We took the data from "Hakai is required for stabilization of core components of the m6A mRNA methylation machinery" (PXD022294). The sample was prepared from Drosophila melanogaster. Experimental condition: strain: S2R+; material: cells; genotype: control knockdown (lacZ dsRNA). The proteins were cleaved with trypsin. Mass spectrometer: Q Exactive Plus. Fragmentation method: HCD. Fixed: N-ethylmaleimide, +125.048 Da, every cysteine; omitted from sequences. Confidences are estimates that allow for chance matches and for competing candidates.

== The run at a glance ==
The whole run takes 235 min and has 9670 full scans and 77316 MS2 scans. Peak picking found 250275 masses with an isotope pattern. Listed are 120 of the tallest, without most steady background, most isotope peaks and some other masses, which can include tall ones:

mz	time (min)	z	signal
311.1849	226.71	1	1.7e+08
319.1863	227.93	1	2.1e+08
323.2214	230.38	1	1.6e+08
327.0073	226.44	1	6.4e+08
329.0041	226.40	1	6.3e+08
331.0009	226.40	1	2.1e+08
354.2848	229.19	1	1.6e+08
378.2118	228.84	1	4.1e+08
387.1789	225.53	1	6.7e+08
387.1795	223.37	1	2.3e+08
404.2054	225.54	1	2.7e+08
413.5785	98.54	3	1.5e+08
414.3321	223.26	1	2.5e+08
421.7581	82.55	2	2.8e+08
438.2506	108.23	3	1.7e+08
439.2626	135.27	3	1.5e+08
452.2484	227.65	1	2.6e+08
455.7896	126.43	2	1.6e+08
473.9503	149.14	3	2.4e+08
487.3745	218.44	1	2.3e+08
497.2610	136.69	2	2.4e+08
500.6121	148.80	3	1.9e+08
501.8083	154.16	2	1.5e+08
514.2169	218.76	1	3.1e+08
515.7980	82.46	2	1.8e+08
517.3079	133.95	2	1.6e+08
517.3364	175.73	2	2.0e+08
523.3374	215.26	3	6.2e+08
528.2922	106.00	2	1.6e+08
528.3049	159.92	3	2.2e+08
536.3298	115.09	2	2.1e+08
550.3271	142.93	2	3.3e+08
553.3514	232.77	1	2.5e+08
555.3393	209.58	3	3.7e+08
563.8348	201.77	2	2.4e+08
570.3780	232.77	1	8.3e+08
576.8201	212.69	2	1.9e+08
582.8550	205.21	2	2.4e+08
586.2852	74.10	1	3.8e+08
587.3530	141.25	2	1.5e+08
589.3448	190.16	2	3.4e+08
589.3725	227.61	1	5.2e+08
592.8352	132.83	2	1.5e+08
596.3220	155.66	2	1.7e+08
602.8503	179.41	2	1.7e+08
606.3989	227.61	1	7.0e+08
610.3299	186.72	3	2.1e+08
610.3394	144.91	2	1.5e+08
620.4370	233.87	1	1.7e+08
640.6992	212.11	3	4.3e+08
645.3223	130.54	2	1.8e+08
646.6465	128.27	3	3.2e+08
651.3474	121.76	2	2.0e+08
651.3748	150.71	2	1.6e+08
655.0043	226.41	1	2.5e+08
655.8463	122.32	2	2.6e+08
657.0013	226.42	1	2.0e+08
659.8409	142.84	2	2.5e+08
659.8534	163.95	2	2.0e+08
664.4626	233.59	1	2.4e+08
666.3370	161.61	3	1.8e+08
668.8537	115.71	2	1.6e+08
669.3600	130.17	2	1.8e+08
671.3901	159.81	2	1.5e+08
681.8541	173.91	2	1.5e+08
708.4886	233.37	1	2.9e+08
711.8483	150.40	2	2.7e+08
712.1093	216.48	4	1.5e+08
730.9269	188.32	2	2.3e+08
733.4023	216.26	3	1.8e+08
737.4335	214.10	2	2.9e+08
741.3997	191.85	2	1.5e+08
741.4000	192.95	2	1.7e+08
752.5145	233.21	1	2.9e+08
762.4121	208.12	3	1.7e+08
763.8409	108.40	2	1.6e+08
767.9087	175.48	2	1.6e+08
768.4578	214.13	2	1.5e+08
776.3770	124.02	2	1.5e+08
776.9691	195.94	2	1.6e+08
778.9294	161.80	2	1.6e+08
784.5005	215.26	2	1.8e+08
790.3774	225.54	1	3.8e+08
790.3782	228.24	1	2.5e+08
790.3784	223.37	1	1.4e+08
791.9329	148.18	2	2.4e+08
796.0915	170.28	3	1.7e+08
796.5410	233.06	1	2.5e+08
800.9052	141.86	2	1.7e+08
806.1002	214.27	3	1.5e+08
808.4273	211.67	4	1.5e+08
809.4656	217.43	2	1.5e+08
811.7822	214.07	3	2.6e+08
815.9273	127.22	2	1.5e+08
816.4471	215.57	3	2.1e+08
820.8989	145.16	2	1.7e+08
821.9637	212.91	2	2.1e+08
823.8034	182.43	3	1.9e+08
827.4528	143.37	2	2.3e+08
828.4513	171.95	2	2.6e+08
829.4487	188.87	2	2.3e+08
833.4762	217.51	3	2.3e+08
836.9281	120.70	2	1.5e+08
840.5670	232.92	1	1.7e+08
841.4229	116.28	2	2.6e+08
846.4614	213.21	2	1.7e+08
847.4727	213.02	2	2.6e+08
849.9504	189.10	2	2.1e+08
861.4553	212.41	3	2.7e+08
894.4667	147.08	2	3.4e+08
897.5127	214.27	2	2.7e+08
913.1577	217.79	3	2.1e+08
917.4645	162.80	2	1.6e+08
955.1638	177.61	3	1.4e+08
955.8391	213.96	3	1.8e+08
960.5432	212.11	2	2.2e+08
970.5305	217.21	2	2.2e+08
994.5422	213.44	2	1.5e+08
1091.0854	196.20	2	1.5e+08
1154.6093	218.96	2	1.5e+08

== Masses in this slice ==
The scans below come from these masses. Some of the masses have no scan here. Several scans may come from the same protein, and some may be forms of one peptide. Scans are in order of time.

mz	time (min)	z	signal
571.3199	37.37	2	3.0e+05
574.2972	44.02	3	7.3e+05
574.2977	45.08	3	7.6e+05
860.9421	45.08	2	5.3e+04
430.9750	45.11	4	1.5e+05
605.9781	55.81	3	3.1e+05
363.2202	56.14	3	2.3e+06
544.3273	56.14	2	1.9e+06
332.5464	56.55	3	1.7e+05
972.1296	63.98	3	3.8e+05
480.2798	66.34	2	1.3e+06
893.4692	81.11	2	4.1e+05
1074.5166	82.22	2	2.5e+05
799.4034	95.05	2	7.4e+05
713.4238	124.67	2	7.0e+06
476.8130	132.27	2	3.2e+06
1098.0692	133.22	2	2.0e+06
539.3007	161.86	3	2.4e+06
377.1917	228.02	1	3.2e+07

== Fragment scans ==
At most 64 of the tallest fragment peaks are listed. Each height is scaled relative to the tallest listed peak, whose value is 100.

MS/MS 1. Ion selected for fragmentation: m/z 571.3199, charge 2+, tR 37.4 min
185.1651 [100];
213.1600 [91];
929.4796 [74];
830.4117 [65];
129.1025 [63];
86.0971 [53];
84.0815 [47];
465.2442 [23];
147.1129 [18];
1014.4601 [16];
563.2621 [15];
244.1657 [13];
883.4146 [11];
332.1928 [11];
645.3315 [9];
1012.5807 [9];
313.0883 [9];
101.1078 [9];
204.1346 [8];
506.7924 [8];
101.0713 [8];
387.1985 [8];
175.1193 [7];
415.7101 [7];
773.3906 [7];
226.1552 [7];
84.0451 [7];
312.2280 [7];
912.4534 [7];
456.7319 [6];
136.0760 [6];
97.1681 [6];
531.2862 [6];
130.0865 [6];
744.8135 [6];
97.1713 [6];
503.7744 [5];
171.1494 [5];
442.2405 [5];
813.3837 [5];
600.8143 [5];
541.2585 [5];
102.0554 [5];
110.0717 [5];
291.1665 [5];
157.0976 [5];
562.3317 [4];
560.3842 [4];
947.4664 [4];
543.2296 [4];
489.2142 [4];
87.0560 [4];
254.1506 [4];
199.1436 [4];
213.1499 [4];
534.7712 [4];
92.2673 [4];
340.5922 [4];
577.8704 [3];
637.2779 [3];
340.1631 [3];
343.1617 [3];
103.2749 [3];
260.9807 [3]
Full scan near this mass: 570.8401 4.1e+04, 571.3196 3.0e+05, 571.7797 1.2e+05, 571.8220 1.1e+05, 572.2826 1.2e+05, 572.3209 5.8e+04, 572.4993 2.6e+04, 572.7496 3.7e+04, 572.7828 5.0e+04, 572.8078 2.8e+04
Shortlist:
  LVVGQNAQGQK [99%]
From: Nucleosome-remodeling factor subunit NURF301 (E(bx), Q9W0T1)
Fragment annotation:
  84.05 Q-NH3 immonium
  84.08 K-NH3 immonium
  86.10 L/I immonium
  87.06 N immonium
  101.07 Q immonium
  101.11 K immonium
  129.10 y1-H2O
  130.09 y1-NH3
  147.11 y1
  157.10 internal VG
  171.15 internal VV-CO
  185.17 a2
  199.14 internal VV
  213.16 b2
  312.23 b3
  332.19 y3
  387.20 y7^2+
  415.71 y8^2+
  442.24 y4-H2O
  456.73 y9-NH3^2+
  465.24 y9^2+
  531.29 y5
  645.33 y6
  773.39 y7
  813.38 y8-NH3
  830.41 y8
  912.45 y9-NH3
  929.48 y9

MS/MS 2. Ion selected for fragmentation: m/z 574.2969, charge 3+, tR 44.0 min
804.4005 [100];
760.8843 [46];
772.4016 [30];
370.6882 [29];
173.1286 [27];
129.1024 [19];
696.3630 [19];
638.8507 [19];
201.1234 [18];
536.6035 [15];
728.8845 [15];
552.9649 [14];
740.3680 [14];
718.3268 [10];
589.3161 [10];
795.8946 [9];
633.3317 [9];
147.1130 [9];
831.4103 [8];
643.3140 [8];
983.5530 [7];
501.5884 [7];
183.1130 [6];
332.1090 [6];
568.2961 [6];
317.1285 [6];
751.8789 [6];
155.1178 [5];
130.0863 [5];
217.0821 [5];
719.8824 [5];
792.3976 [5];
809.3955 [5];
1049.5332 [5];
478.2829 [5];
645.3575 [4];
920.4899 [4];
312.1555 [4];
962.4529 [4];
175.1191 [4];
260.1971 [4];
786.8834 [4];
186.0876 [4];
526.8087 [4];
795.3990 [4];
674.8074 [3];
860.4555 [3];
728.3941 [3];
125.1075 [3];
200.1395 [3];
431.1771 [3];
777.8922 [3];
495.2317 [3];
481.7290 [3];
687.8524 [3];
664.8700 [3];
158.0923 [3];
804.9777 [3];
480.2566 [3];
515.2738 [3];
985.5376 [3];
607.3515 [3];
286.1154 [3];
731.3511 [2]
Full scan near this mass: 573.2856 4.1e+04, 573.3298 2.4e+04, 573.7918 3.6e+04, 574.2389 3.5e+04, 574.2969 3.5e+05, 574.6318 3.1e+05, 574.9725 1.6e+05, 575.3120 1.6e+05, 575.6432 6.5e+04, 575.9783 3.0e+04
Shortlist:
  LSEDVKEKM(ox)EQQLK [99%]
From: Nucleosome-remodeling factor subunit NURF301 (E(bx), Q9W0T1)
Fragment annotation:
  129.10 y1-H2O
  130.09 y1-NH3
  147.11 y1
  173.13 a2
  183.11 b2-H2O
  201.12 b2
  217.08 internal SE
  260.20 y2
  312.16 b3-H2O
  332.11 internal SED
  431.18 internal SEDV
  536.60 y13^3+
  552.96 p-CH4SO^3+
  568.30 p-H2O^3+
  589.32 y9^2+
  638.85 y10^2+
  645.36 y5
  687.85 y11-NH3^2+
  696.36 y11^2+
  728.39 y6-CH4SO
  728.88 y12-CH4SO^2+
  731.35 b12^2+
  751.88 y12-H2O^2+
  760.88 y12^2+
  772.40 y13-CH4SO^2+
  792.40 y6
  795.40 y13-H2O^2+
  795.89 y13-NH3^2+
  804.40 y13^2+
  920.49 y7
  985.54 y8-CH4SO
  1049.53 y8

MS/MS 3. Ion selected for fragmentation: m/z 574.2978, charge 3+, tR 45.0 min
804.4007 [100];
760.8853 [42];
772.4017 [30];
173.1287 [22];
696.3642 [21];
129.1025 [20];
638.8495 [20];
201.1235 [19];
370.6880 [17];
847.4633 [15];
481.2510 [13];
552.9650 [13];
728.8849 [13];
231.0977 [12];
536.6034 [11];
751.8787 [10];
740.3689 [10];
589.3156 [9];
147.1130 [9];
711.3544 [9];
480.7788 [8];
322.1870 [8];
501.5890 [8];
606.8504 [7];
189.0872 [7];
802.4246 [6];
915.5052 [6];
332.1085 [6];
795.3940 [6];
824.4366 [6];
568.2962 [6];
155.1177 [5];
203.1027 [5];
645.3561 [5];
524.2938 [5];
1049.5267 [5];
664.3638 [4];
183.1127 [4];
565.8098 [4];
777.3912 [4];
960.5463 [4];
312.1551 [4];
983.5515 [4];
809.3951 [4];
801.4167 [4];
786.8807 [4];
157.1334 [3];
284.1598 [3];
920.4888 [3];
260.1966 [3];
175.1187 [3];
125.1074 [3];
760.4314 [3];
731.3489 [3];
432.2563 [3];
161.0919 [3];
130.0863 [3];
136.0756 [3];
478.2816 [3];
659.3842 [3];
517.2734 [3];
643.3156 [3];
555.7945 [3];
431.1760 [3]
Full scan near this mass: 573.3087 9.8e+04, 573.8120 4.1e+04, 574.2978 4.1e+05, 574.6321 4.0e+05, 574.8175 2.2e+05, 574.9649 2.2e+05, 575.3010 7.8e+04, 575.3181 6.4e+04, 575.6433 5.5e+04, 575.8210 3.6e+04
The same precursor as scan 2. Shared peaks include that scan's y7, y8, y9^2+, y10^2+, y11^2+, y12^2+, y13^2+ and y13^3+.
Shortlist:
  LSEDVKEKM(ox)EQQLK [99%]
From: Nucleosome-remodeling factor subunit NURF301 (E(bx), Q9W0T1)
Fragment annotation:
  129.10 y1-H2O
  130.09 y1-NH3
  147.11 y1
  173.13 a2
  183.11 b2-H2O
  201.12 b2
  260.20 y2
  312.16 b3-H2O
  332.11 internal SED
  431.18 internal SEDV
  536.60 y13^3+
  552.97 p-CH4SO^3+
  568.30 p-H2O^3+
  589.32 y9^2+
  606.85 y10-CH4SO^2+
  638.85 y10^2+
  645.36 y5
  664.36 y11-CH4SO^2+
  696.36 y11^2+
  728.88 y12-CH4SO^2+
  731.35 b12^2+
  751.88 y12-H2O^2+
  760.89 y12^2+
  772.40 y13-CH4SO^2+
  795.39 y13-H2O^2+
  804.40 y13^2+
  920.49 y7
  1049.53 y8

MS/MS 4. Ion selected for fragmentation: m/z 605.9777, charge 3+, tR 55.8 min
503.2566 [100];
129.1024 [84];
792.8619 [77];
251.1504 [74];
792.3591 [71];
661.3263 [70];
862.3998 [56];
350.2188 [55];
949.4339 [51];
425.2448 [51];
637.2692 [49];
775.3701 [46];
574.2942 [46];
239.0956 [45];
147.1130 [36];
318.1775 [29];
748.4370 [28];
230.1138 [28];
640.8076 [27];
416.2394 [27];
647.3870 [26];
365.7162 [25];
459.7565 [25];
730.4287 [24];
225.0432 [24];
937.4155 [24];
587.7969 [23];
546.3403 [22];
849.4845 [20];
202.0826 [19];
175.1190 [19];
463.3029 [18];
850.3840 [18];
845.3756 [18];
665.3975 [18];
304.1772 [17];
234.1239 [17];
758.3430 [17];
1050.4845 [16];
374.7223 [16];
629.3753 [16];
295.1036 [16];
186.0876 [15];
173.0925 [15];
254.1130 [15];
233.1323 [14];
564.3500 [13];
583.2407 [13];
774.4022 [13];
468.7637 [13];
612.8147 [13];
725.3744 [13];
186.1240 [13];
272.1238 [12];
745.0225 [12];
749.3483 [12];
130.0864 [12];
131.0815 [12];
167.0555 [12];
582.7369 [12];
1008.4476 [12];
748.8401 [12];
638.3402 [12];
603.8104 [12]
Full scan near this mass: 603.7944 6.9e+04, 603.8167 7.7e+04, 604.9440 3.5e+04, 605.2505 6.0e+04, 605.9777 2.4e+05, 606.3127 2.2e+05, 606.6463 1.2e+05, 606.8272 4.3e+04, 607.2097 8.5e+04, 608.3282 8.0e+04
Shortlist:
  LHVLTTTTSSNSAGQGNK [99%]
From: Nucleosome-remodeling factor subunit NURF301 (E(bx), Q9W0T1)
Fragment annotation:
  129.10 y1-H2O
  130.09 y1-NH3
  131.08 y2^2+
  147.11 y1
  186.09 internal GQ
  202.08 internal SN
  251.15 b2
  318.18 y3
  350.22 b3
  374.72 b7-H2O^2+
  425.24 b8-H2O^2+
  463.30 b4
  468.76 b9-H2O^2+
  503.26 y5
  546.34 b5-H2O
  564.35 b5
  574.29 y6
  612.81 b12-H2O^2+
  647.39 b6-H2O
  661.33 y7
  665.40 b6
  748.44 b7-H2O
  758.34 y8-NH3
  775.37 y8
  845.38 y9-NH3
  849.48 b8-H2O
  862.40 y9
  949.43 y10
  1050.48 y11

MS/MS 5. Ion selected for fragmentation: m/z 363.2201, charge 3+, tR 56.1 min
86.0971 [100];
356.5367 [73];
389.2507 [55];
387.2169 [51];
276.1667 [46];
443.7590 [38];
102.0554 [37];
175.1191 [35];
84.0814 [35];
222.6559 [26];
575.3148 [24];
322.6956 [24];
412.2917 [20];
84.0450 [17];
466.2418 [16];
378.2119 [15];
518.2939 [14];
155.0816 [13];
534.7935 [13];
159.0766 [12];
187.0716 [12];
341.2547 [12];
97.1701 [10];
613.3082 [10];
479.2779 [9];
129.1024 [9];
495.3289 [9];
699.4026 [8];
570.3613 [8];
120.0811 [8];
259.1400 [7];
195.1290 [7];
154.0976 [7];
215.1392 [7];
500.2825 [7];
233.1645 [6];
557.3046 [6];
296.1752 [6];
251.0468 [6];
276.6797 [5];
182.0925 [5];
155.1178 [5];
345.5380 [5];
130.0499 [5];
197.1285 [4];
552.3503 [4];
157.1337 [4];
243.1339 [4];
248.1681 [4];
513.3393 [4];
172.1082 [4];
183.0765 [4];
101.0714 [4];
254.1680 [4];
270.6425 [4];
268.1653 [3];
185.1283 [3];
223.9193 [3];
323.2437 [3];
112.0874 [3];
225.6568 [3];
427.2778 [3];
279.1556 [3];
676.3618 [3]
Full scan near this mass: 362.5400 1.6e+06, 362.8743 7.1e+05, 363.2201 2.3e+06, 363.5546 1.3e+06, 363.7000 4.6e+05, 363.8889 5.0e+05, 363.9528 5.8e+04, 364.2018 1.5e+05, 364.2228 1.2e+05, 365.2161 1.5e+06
Shortlist:
  KLVATGEITR [99%]
From: Nucleosome-remodeling factor subunit NURF301 (E(bx), Q9W0T1)
Fragment annotation:
  84.05 E-H2O immonium
  84.08 K-NH3 immonium
  86.10 L/I immonium
  102.06 E immonium
  112.09 R-NH3 immonium
  159.08 internal TG
  175.12 y1
  187.07 internal GE
  195.13 y3^2+
  197.13 internal IT-H2O
  215.14 internal IT
  243.13 internal EI
  248.17 b5-H2O^2+
  259.14 y2-NH3
  276.17 y2
  276.68 b6-H2O^2+
  279.16 y5-H2O^2+
  323.24 b3-H2O
  341.25 b3
  389.25 y3
  412.29 b4
  495.33 b5-H2O
  500.28 y4-H2O
  513.34 b5
  518.29 y4
  552.35 b6-H2O
  557.30 y5-H2O
  570.36 b6
  575.31 y5
  676.36 y6
  699.40 b7

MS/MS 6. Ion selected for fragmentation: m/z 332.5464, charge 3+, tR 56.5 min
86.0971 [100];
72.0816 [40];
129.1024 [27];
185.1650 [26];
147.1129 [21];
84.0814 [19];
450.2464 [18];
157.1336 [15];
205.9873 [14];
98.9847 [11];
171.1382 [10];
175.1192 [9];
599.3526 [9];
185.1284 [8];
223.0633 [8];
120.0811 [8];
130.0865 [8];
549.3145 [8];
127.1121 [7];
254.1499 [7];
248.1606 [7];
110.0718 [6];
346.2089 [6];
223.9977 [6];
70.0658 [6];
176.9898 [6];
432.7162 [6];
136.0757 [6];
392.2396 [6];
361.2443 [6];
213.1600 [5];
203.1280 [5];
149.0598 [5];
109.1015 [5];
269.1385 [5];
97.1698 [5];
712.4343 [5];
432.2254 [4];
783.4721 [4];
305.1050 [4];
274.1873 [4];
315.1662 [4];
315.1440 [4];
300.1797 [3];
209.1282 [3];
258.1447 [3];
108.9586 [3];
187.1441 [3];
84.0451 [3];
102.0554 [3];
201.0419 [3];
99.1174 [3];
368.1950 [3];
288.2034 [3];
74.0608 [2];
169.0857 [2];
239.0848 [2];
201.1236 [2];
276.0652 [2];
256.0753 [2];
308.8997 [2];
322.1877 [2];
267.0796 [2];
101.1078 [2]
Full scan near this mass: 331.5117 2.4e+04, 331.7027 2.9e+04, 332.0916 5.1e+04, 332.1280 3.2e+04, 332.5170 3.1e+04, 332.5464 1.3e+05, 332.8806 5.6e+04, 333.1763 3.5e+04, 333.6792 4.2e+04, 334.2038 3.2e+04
Shortlist: no peptide assigned

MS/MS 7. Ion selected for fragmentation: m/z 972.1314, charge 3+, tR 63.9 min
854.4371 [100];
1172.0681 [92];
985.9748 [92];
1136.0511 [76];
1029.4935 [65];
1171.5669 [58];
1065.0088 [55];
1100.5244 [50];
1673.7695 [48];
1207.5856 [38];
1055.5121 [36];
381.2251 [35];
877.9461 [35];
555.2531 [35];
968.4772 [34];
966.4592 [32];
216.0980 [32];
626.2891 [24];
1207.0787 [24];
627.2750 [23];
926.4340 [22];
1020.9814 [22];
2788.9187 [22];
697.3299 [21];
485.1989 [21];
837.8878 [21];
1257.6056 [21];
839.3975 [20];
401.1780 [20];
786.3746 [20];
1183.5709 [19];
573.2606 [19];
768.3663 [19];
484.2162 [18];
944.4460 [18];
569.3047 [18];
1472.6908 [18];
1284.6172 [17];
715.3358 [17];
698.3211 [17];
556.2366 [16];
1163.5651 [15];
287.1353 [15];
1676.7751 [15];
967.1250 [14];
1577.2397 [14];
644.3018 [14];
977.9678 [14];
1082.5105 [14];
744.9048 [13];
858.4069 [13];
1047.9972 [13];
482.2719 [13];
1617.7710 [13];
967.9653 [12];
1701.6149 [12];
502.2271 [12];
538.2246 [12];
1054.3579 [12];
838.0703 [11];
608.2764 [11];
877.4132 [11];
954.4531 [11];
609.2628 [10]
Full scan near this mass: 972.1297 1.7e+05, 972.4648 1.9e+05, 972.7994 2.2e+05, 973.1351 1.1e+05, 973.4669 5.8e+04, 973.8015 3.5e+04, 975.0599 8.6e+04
Shortlist:
  TGGANTAAAAASPTVGGSTSTQSNPSTSTPHK [99%]
From: Nucleosome-remodeling factor subunit NURF301 (E(bx), Q9W0T1)
Fragment annotation:
  216.10 b3
  287.14 b4
  381.23 y3
  401.18 b5
  482.27 y4
  484.22 b6-H2O
  485.20 b6-NH3
  502.23 b6
  555.25 b7-H2O
  556.24 b7-NH3
  569.30 y5
  573.26 b7
  626.29 b8-H2O
  627.28 b8-NH3
  644.30 b8
  697.33 b9-H2O
  715.34 b9
  768.37 b10-H2O
  786.37 b10
  839.40 b11-H2O
  854.44 y8
  926.43 b12-H2O
  944.45 b12
  966.46 p-NH3^3+
  968.48 y9
  985.97 y20^2+
  1020.98 y21-NH3^2+
  1029.49 y21^2+
  1055.51 y10
  1065.01 y22^2+
  1100.52 y23^2+
  1136.05 y24^2+
  1171.57 y25^2+
  1172.07 y25^2+ 13C
  1183.57 y11
  1207.08 y26^2+
  1207.59 y26^2+ 13C
  1257.61 y27^2+
  1284.62 y12
  1472.69 y14
  1673.77 y17

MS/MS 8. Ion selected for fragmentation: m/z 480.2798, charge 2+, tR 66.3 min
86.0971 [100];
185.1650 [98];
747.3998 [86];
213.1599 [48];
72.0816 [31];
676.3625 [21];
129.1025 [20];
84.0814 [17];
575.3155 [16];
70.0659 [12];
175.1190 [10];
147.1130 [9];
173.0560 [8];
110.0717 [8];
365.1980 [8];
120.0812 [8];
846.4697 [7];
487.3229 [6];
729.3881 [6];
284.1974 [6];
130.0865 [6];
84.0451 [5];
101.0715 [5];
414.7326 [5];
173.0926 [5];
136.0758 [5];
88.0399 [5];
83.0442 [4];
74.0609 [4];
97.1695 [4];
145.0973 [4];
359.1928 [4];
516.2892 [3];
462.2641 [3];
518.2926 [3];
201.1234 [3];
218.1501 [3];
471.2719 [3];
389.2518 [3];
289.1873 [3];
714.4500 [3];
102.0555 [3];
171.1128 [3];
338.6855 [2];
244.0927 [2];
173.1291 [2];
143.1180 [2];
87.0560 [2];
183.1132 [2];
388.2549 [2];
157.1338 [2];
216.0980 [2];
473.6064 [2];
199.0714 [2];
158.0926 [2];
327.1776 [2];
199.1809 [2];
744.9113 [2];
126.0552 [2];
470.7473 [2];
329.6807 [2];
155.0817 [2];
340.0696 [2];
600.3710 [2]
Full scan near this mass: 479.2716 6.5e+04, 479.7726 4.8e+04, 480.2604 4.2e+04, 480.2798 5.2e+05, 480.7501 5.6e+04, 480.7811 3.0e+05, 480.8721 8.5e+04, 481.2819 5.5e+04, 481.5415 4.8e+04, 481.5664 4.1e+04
Compared with scan 5, this peptide measures about 128.09 Da lighter. Shared peaks include scan 5's y1, y3, y4, y5 and y6. Shifted by that mass: that scan's b3 to 213.16 (b2 here), b4 to 284.20 (b3 here).
Shortlist:
  LVATGEITR [99%]
From: Nucleosome-remodeling factor subunit NURF301 (E(bx), Q9W0T1)
Fragment annotation:
  72.08 V immonium
  74.06 T immonium
  84.05 E-H2O immonium
  86.10 L/I immonium
  102.06 E immonium
  143.12 internal VA-CO
  145.10 internal AT-CO
  155.08 internal AT-H2O
  158.09 y1-NH3
  171.11 internal VA
  173.09 internal AT
  175.12 y1
  185.17 a2
  213.16 b2
  284.20 b3
  329.68 y6-H2O^2+
  338.69 y6^2+
  365.20 y7-H2O^2+
  389.25 y3
  414.73 y8-H2O^2+
  471.27 p-H2O^2+
  518.29 y4
  575.32 y5
  676.36 y6
  729.39 y7-H2O
  747.40 y7
  846.47 y8

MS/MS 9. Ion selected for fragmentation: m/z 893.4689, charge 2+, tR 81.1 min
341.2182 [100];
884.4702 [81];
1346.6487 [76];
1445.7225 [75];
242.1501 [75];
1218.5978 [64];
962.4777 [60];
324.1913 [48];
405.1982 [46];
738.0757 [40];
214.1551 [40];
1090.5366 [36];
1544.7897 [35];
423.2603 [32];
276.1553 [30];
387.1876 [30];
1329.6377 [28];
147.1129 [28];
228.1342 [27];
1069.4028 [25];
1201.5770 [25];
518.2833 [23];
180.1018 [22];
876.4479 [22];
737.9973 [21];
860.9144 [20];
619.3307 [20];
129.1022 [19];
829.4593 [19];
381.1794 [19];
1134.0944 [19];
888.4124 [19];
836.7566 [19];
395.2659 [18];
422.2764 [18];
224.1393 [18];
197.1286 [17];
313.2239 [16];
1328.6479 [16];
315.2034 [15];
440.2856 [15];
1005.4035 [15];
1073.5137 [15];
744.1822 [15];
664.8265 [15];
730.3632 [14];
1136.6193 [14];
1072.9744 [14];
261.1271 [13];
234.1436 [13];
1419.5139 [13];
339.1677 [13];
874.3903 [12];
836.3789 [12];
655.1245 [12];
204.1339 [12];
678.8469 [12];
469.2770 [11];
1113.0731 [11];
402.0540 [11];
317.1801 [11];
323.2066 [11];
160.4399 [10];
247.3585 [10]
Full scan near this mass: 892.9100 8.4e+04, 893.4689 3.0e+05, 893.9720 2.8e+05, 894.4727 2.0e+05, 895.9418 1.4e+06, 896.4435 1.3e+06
Shortlist:
  QLVVQQQSQQTIEEK [99%]
From: Nucleosome-remodeling factor subunit NURF301 (E(bx), Q9W0T1)
Fragment annotation:
  129.10 y1-H2O
  147.11 y1
  214.16 a2
  224.14 b2-H2O
  228.13 internal VQ
  242.15 b2
  276.16 y2
  313.22 a3
  323.21 b3-H2O
  324.19 b3-NH3
  341.22 b3
  387.19 y3-H2O
  405.20 y3
  422.28 b4-H2O
  423.26 b4-NH3
  440.29 b4
  518.28 y4
  619.33 y5
  664.83 y11-H2O^2+
  730.36 y6-NH3
  884.47 p-H2O^2+
  962.48 y8
  1073.51 y9-NH3
  1090.54 y9
  1201.58 y10-NH3
  1218.60 y10
  1328.65 y11-H2O
  1329.64 y11-NH3
  1346.65 y11
  1445.72 y12
  1544.79 y13

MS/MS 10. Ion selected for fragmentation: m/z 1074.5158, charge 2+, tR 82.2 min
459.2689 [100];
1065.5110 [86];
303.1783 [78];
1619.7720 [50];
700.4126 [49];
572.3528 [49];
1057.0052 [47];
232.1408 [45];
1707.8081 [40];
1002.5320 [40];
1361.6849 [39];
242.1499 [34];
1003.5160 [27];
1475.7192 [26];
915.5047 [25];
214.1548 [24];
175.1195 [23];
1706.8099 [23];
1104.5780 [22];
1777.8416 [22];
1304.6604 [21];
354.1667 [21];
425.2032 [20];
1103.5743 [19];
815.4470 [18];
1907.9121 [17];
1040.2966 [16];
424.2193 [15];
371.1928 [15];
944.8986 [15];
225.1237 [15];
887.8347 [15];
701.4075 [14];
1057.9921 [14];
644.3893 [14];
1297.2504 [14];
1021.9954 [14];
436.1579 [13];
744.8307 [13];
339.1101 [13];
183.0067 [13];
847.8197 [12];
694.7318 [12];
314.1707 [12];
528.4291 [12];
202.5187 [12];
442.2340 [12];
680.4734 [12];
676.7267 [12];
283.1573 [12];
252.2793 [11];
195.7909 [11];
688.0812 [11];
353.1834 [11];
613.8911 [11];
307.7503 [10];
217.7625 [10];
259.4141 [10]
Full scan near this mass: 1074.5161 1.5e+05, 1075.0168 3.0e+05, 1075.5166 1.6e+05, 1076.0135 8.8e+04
Shortlist:
  QLEASGSNGSNTSTNGALGVAGR [99%]
From: Nucleosome-remodeling factor subunit NURF301 (E(bx), Q9W0T1)
Fragment annotation:
  175.12 y1
  214.15 a2
  225.12 b2-NH3
  232.14 y2
  242.15 b2
  303.18 y3
  314.17 internal LEA
  353.18 b3-H2O
  354.17 b3-NH3
  371.19 b3
  424.22 b4-H2O
  425.20 b4-NH3
  442.23 b4
  459.27 y5
  572.35 y6
  700.41 y8
  915.50 y10
  1002.53 y11
  1065.51 p-H2O^2+
  1103.57 y12
  1104.58 y12 13C
  1304.66 y14
  1361.68 y15
  1475.72 y16
  1619.77 y18
  1706.81 y19
  1707.81 y19 13C
  1777.84 y20

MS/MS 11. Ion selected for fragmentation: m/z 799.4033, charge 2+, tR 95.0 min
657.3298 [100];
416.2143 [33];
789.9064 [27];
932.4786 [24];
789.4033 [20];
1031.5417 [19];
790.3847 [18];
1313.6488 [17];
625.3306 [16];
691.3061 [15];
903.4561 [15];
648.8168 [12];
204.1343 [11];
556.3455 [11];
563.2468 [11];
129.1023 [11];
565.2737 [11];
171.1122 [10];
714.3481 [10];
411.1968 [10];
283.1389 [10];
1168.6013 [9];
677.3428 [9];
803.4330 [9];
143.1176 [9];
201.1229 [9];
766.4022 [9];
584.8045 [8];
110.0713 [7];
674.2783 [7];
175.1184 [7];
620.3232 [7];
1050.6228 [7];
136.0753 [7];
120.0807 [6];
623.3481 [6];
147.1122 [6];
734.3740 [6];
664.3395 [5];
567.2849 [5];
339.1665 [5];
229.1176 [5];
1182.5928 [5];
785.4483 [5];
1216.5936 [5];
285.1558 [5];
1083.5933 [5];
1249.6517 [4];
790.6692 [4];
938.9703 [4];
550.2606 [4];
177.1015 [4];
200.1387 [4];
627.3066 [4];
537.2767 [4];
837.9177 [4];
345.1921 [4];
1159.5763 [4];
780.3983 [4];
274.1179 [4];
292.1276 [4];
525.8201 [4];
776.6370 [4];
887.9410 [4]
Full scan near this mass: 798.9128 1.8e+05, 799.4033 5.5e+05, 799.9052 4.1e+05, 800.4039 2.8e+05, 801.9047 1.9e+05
Shortlist:
  GLNPGQQLVQM(ox)PDGK [99%]
From: Nucleosome-remodeling factor subunit NURF301 (E(bx), Q9W0T1)
Fragment annotation:
  129.10 y1-H2O
  143.12 a2
  147.11 y1
  171.11 b2
  204.13 y2
  283.14 internal PGQ
  285.16 b3
  411.20 internal PGQQ
  416.21 y4
  550.26 b6-NH3
  563.25 y5
  567.28 b6
  623.35 internal PGQQLV
  625.33 y12-CH4SO^2+
  627.31 y6-CH4SO
  648.82 y12-NH3^2+
  657.33 y12^2+
  674.28 y6-NH3
  677.34 b7-H2O
  691.31 y6
  714.35 y13^2+
  790.38 y7
  903.46 y8
  1159.58 y10
  1182.59 b11
  1216.59 y11
  1249.65 y12-CH4SO
  1313.65 y12

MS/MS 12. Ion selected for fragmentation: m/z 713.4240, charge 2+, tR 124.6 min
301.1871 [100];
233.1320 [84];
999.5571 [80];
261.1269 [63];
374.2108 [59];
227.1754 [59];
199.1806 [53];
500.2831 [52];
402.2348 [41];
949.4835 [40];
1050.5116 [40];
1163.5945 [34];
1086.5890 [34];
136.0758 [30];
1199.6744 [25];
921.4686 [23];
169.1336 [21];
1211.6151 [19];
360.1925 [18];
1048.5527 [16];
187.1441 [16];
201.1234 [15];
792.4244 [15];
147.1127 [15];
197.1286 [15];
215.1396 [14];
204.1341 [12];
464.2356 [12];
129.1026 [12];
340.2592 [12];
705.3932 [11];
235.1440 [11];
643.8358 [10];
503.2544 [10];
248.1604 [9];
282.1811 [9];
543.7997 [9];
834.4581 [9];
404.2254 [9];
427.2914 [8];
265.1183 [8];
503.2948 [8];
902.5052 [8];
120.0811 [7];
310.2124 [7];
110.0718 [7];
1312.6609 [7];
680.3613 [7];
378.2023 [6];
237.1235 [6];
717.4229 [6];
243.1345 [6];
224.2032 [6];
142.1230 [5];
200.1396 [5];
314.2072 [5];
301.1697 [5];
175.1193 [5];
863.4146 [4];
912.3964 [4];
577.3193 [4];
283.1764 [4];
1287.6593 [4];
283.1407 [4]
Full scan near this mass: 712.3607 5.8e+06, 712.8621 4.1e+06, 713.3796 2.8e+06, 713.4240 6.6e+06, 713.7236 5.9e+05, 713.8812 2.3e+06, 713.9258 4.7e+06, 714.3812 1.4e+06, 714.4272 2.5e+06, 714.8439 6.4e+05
Shortlist:
  IILSPGQTIVTQR [99%]
From: Nucleosome-remodeling factor subunit NURF301 (E(bx), Q9W0T1)
Fragment annotation:
  175.12 y1
  199.18 a2
  227.18 b2
  283.14 internal PGQ
  314.21 internal ILS
  340.26 b3
  404.23 y3
  427.29 b4
  500.28 y9^2+
  503.29 y4
  543.80 y10^2+
  717.42 y6
  902.51 y8
  999.56 y9
  1086.59 y10
  1199.67 y11
Likely co-fragmented peptide: ITYVDGSLITDTK [z=2] - y1 147.11, b2 215.14, y2 248.16, b3 378.20, y4 464.24, y5 577.32, y8 834.46, y9 949.48, y10 1048.55, y11 1211.62, y12 1312.66

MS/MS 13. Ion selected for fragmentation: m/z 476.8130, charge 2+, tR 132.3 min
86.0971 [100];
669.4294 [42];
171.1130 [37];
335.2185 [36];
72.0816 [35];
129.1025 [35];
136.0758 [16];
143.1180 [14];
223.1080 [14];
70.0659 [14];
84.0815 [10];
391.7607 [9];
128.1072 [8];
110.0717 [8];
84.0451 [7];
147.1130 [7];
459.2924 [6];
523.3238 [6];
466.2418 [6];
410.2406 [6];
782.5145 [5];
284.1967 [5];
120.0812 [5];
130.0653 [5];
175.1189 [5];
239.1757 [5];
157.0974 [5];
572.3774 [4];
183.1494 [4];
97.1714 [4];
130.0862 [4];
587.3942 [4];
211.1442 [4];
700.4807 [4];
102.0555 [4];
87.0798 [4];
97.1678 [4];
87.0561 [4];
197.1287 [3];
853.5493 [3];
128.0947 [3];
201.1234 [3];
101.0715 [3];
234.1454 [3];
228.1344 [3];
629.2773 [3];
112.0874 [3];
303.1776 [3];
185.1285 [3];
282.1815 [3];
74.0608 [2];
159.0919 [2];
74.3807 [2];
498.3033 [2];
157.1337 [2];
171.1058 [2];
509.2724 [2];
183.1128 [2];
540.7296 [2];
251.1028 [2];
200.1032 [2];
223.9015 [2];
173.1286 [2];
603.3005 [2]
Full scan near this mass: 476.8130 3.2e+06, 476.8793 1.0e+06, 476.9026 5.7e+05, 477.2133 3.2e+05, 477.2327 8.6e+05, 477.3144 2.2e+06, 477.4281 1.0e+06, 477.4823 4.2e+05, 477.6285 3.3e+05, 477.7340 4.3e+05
Shortlist:
  VALPLAQIK [99%]
From: Nucleosome-remodeling factor subunit NURF301 (E(bx), Q9W0T1)
Fragment annotation:
  70.07 P immonium
  72.08 V immonium
  84.05 Q-NH3 immonium
  84.08 K-NH3 immonium
  86.10 L/I immonium
  101.07 Q immonium
  129.10 y1-H2O
  130.09 y1-NH3
  143.12 a2
  147.11 y1
  157.13 internal AL-CO
  171.11 b2
  183.15 internal LP-CO
  185.13 internal AL
  200.10 internal AQ
  211.14 internal LP
  282.18 internal ALP
  284.20 b3
  335.22 y6^2+
  391.76 y7^2+
  410.24 internal PLAQ
  459.29 y4
  523.32 internal PLAQI
  572.38 y5
  669.43 y6
  782.51 y7
  853.55 y8

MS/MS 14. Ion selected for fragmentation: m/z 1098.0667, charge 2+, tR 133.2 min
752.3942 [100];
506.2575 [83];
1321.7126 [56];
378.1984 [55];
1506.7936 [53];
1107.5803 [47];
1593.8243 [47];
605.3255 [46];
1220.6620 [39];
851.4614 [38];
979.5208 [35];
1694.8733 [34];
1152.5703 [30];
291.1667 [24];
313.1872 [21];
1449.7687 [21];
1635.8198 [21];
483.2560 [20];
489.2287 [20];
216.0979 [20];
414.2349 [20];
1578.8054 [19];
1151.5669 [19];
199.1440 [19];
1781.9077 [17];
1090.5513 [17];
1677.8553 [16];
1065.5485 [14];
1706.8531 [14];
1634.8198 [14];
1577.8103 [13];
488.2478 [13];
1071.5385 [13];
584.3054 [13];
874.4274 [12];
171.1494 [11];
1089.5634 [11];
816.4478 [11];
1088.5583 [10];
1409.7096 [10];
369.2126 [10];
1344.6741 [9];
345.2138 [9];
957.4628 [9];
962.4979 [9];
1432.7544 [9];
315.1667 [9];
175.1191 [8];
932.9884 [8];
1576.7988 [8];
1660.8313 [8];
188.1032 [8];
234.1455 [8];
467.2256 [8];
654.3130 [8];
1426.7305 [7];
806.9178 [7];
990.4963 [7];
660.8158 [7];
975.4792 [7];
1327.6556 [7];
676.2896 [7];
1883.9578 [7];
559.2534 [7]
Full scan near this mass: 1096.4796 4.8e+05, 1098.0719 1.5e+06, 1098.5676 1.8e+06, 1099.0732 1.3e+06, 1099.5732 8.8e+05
Shortlist:
  VVNTSTSGQTLQQVFVQSGSK [99%]
From: Nucleosome-remodeling factor subunit NURF301 (E(bx), Q9W0T1)
Fragment annotation:
  171.15 a2
  188.10 internal NT-CO
  199.14 b2
  216.10 internal NT
  234.15 y2
  291.17 y3
  313.19 b3
  315.17 internal VNT
  378.20 y4
  414.23 b4
  483.26 b5-H2O
  488.25 y5-H2O
  489.23 y5-NH3
  506.26 y5
  584.31 b6-H2O
  605.33 y6
  752.39 y7
  851.46 y8
  874.43 b9
  957.46 b10-H2O
  962.50 y9-NH3
  975.48 b10
  979.52 y9
  990.50 y19-NH3^2+
  1071.54 b11-NH3
  1088.56 b11
  1089.56 p-NH3^2+
  1090.55 y10-NH3
  1107.58 y10
  1220.66 y11
  1321.71 y12
  1327.66 b13-NH3
  1344.67 b13
  1426.73 b14-NH3
  1432.75 y13-NH3
  1449.77 y13
  1506.79 y14
  1576.80 y15-NH3
  1577.81 y15-NH3 13C
  1578.81 y15-NH3 13C2
  1593.82 y15
  1677.86 y16-NH3
  1694.87 y16
  1781.91 y17

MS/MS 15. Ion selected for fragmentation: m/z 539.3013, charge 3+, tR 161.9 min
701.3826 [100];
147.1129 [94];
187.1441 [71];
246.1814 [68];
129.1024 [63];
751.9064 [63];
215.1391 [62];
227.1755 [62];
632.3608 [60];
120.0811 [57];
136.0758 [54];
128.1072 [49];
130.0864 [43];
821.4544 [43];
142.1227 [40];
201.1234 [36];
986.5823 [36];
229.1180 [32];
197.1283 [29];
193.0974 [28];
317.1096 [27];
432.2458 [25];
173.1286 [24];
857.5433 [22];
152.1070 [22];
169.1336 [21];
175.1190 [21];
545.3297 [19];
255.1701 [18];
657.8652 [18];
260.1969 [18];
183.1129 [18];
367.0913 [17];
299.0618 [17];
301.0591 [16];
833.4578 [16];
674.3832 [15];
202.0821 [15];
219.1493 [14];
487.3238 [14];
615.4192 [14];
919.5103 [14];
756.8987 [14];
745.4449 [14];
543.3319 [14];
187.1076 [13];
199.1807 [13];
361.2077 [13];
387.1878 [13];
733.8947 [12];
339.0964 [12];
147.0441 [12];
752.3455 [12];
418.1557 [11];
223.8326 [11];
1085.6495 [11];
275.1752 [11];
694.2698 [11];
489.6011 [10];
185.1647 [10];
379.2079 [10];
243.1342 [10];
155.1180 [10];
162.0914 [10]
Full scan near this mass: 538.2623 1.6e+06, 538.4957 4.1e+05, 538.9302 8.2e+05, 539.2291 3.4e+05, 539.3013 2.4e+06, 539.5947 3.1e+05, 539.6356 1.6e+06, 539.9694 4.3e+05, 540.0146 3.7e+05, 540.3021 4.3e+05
Shortlist:
  LTSNDVEELKNLIK [99%]
From: Nucleosome-remodeling factor subunit NURF301 (E(bx), Q9W0T1)
Fragment annotation:
  129.10 y1-H2O
  130.09 y1-NH3
  147.11 y1
  187.14 y3^2+
  197.13 b2-H2O
  215.14 b2
  260.20 y2
  317.11 internal SND
  418.16 internal TSND
  487.32 y4
  543.33 y9^2+
  615.42 y5
  657.87 y11^2+
  701.38 y12^2+
  751.91 y13^2+
  857.54 y7
  986.58 y8
  1085.65 y9

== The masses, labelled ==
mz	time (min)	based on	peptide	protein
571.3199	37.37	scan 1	LVVGQNAQGQK	E(bx)
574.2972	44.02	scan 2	LSEDVKEKM(ox)EQQLK	E(bx)
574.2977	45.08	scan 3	LSEDVKEKM(ox)EQQLK	E(bx)
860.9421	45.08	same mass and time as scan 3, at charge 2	LSEDVKEKM(ox)EQQLK	E(bx)
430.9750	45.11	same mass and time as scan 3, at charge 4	LSEDVKEKM(ox)EQQLK	E(bx)
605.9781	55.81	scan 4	LHVLTTTTSSNSAGQGNK	E(bx)
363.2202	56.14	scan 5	KLVATGEITR	E(bx)
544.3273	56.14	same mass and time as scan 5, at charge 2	KLVATGEITR	E(bx)
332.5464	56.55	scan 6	unknown	-
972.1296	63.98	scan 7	TGGANTAAAAASPTVGGSTSTQSNPSTSTPHK	E(bx)
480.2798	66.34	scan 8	LVATGEITR	E(bx)
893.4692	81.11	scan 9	QLVVQQQSQQTIEEK	E(bx)
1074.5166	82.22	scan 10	QLEASGSNGSNTSTNGALGVAGR	E(bx)
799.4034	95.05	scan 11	GLNPGQQLVQM(ox)PDGK	E(bx)
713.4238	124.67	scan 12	IILSPGQTIVTQR	E(bx)
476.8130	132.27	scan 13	VALPLAQIK	E(bx)
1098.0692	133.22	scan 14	VVNTSTSGQTLQQVFVQSGSK	E(bx)
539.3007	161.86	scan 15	LTSNDVEELKNLIK	E(bx)
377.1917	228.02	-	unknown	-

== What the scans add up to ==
- Scans 1, 2, 3, 4, 5, 7, 8, 9, 10, 11, 12, 13, 14 and 15: 13 peptides of Nucleosome-remodeling factor subunit NURF301 (E(bx), Q9W0T1). These scans cover residues 1463-1485, 1492-1505, 1515-1524, 1561-1592, 1607-1639, 1692-1700, 1731-1762, 1830-1842, 1896-1910 and 2557-2570 of its 2669 residues.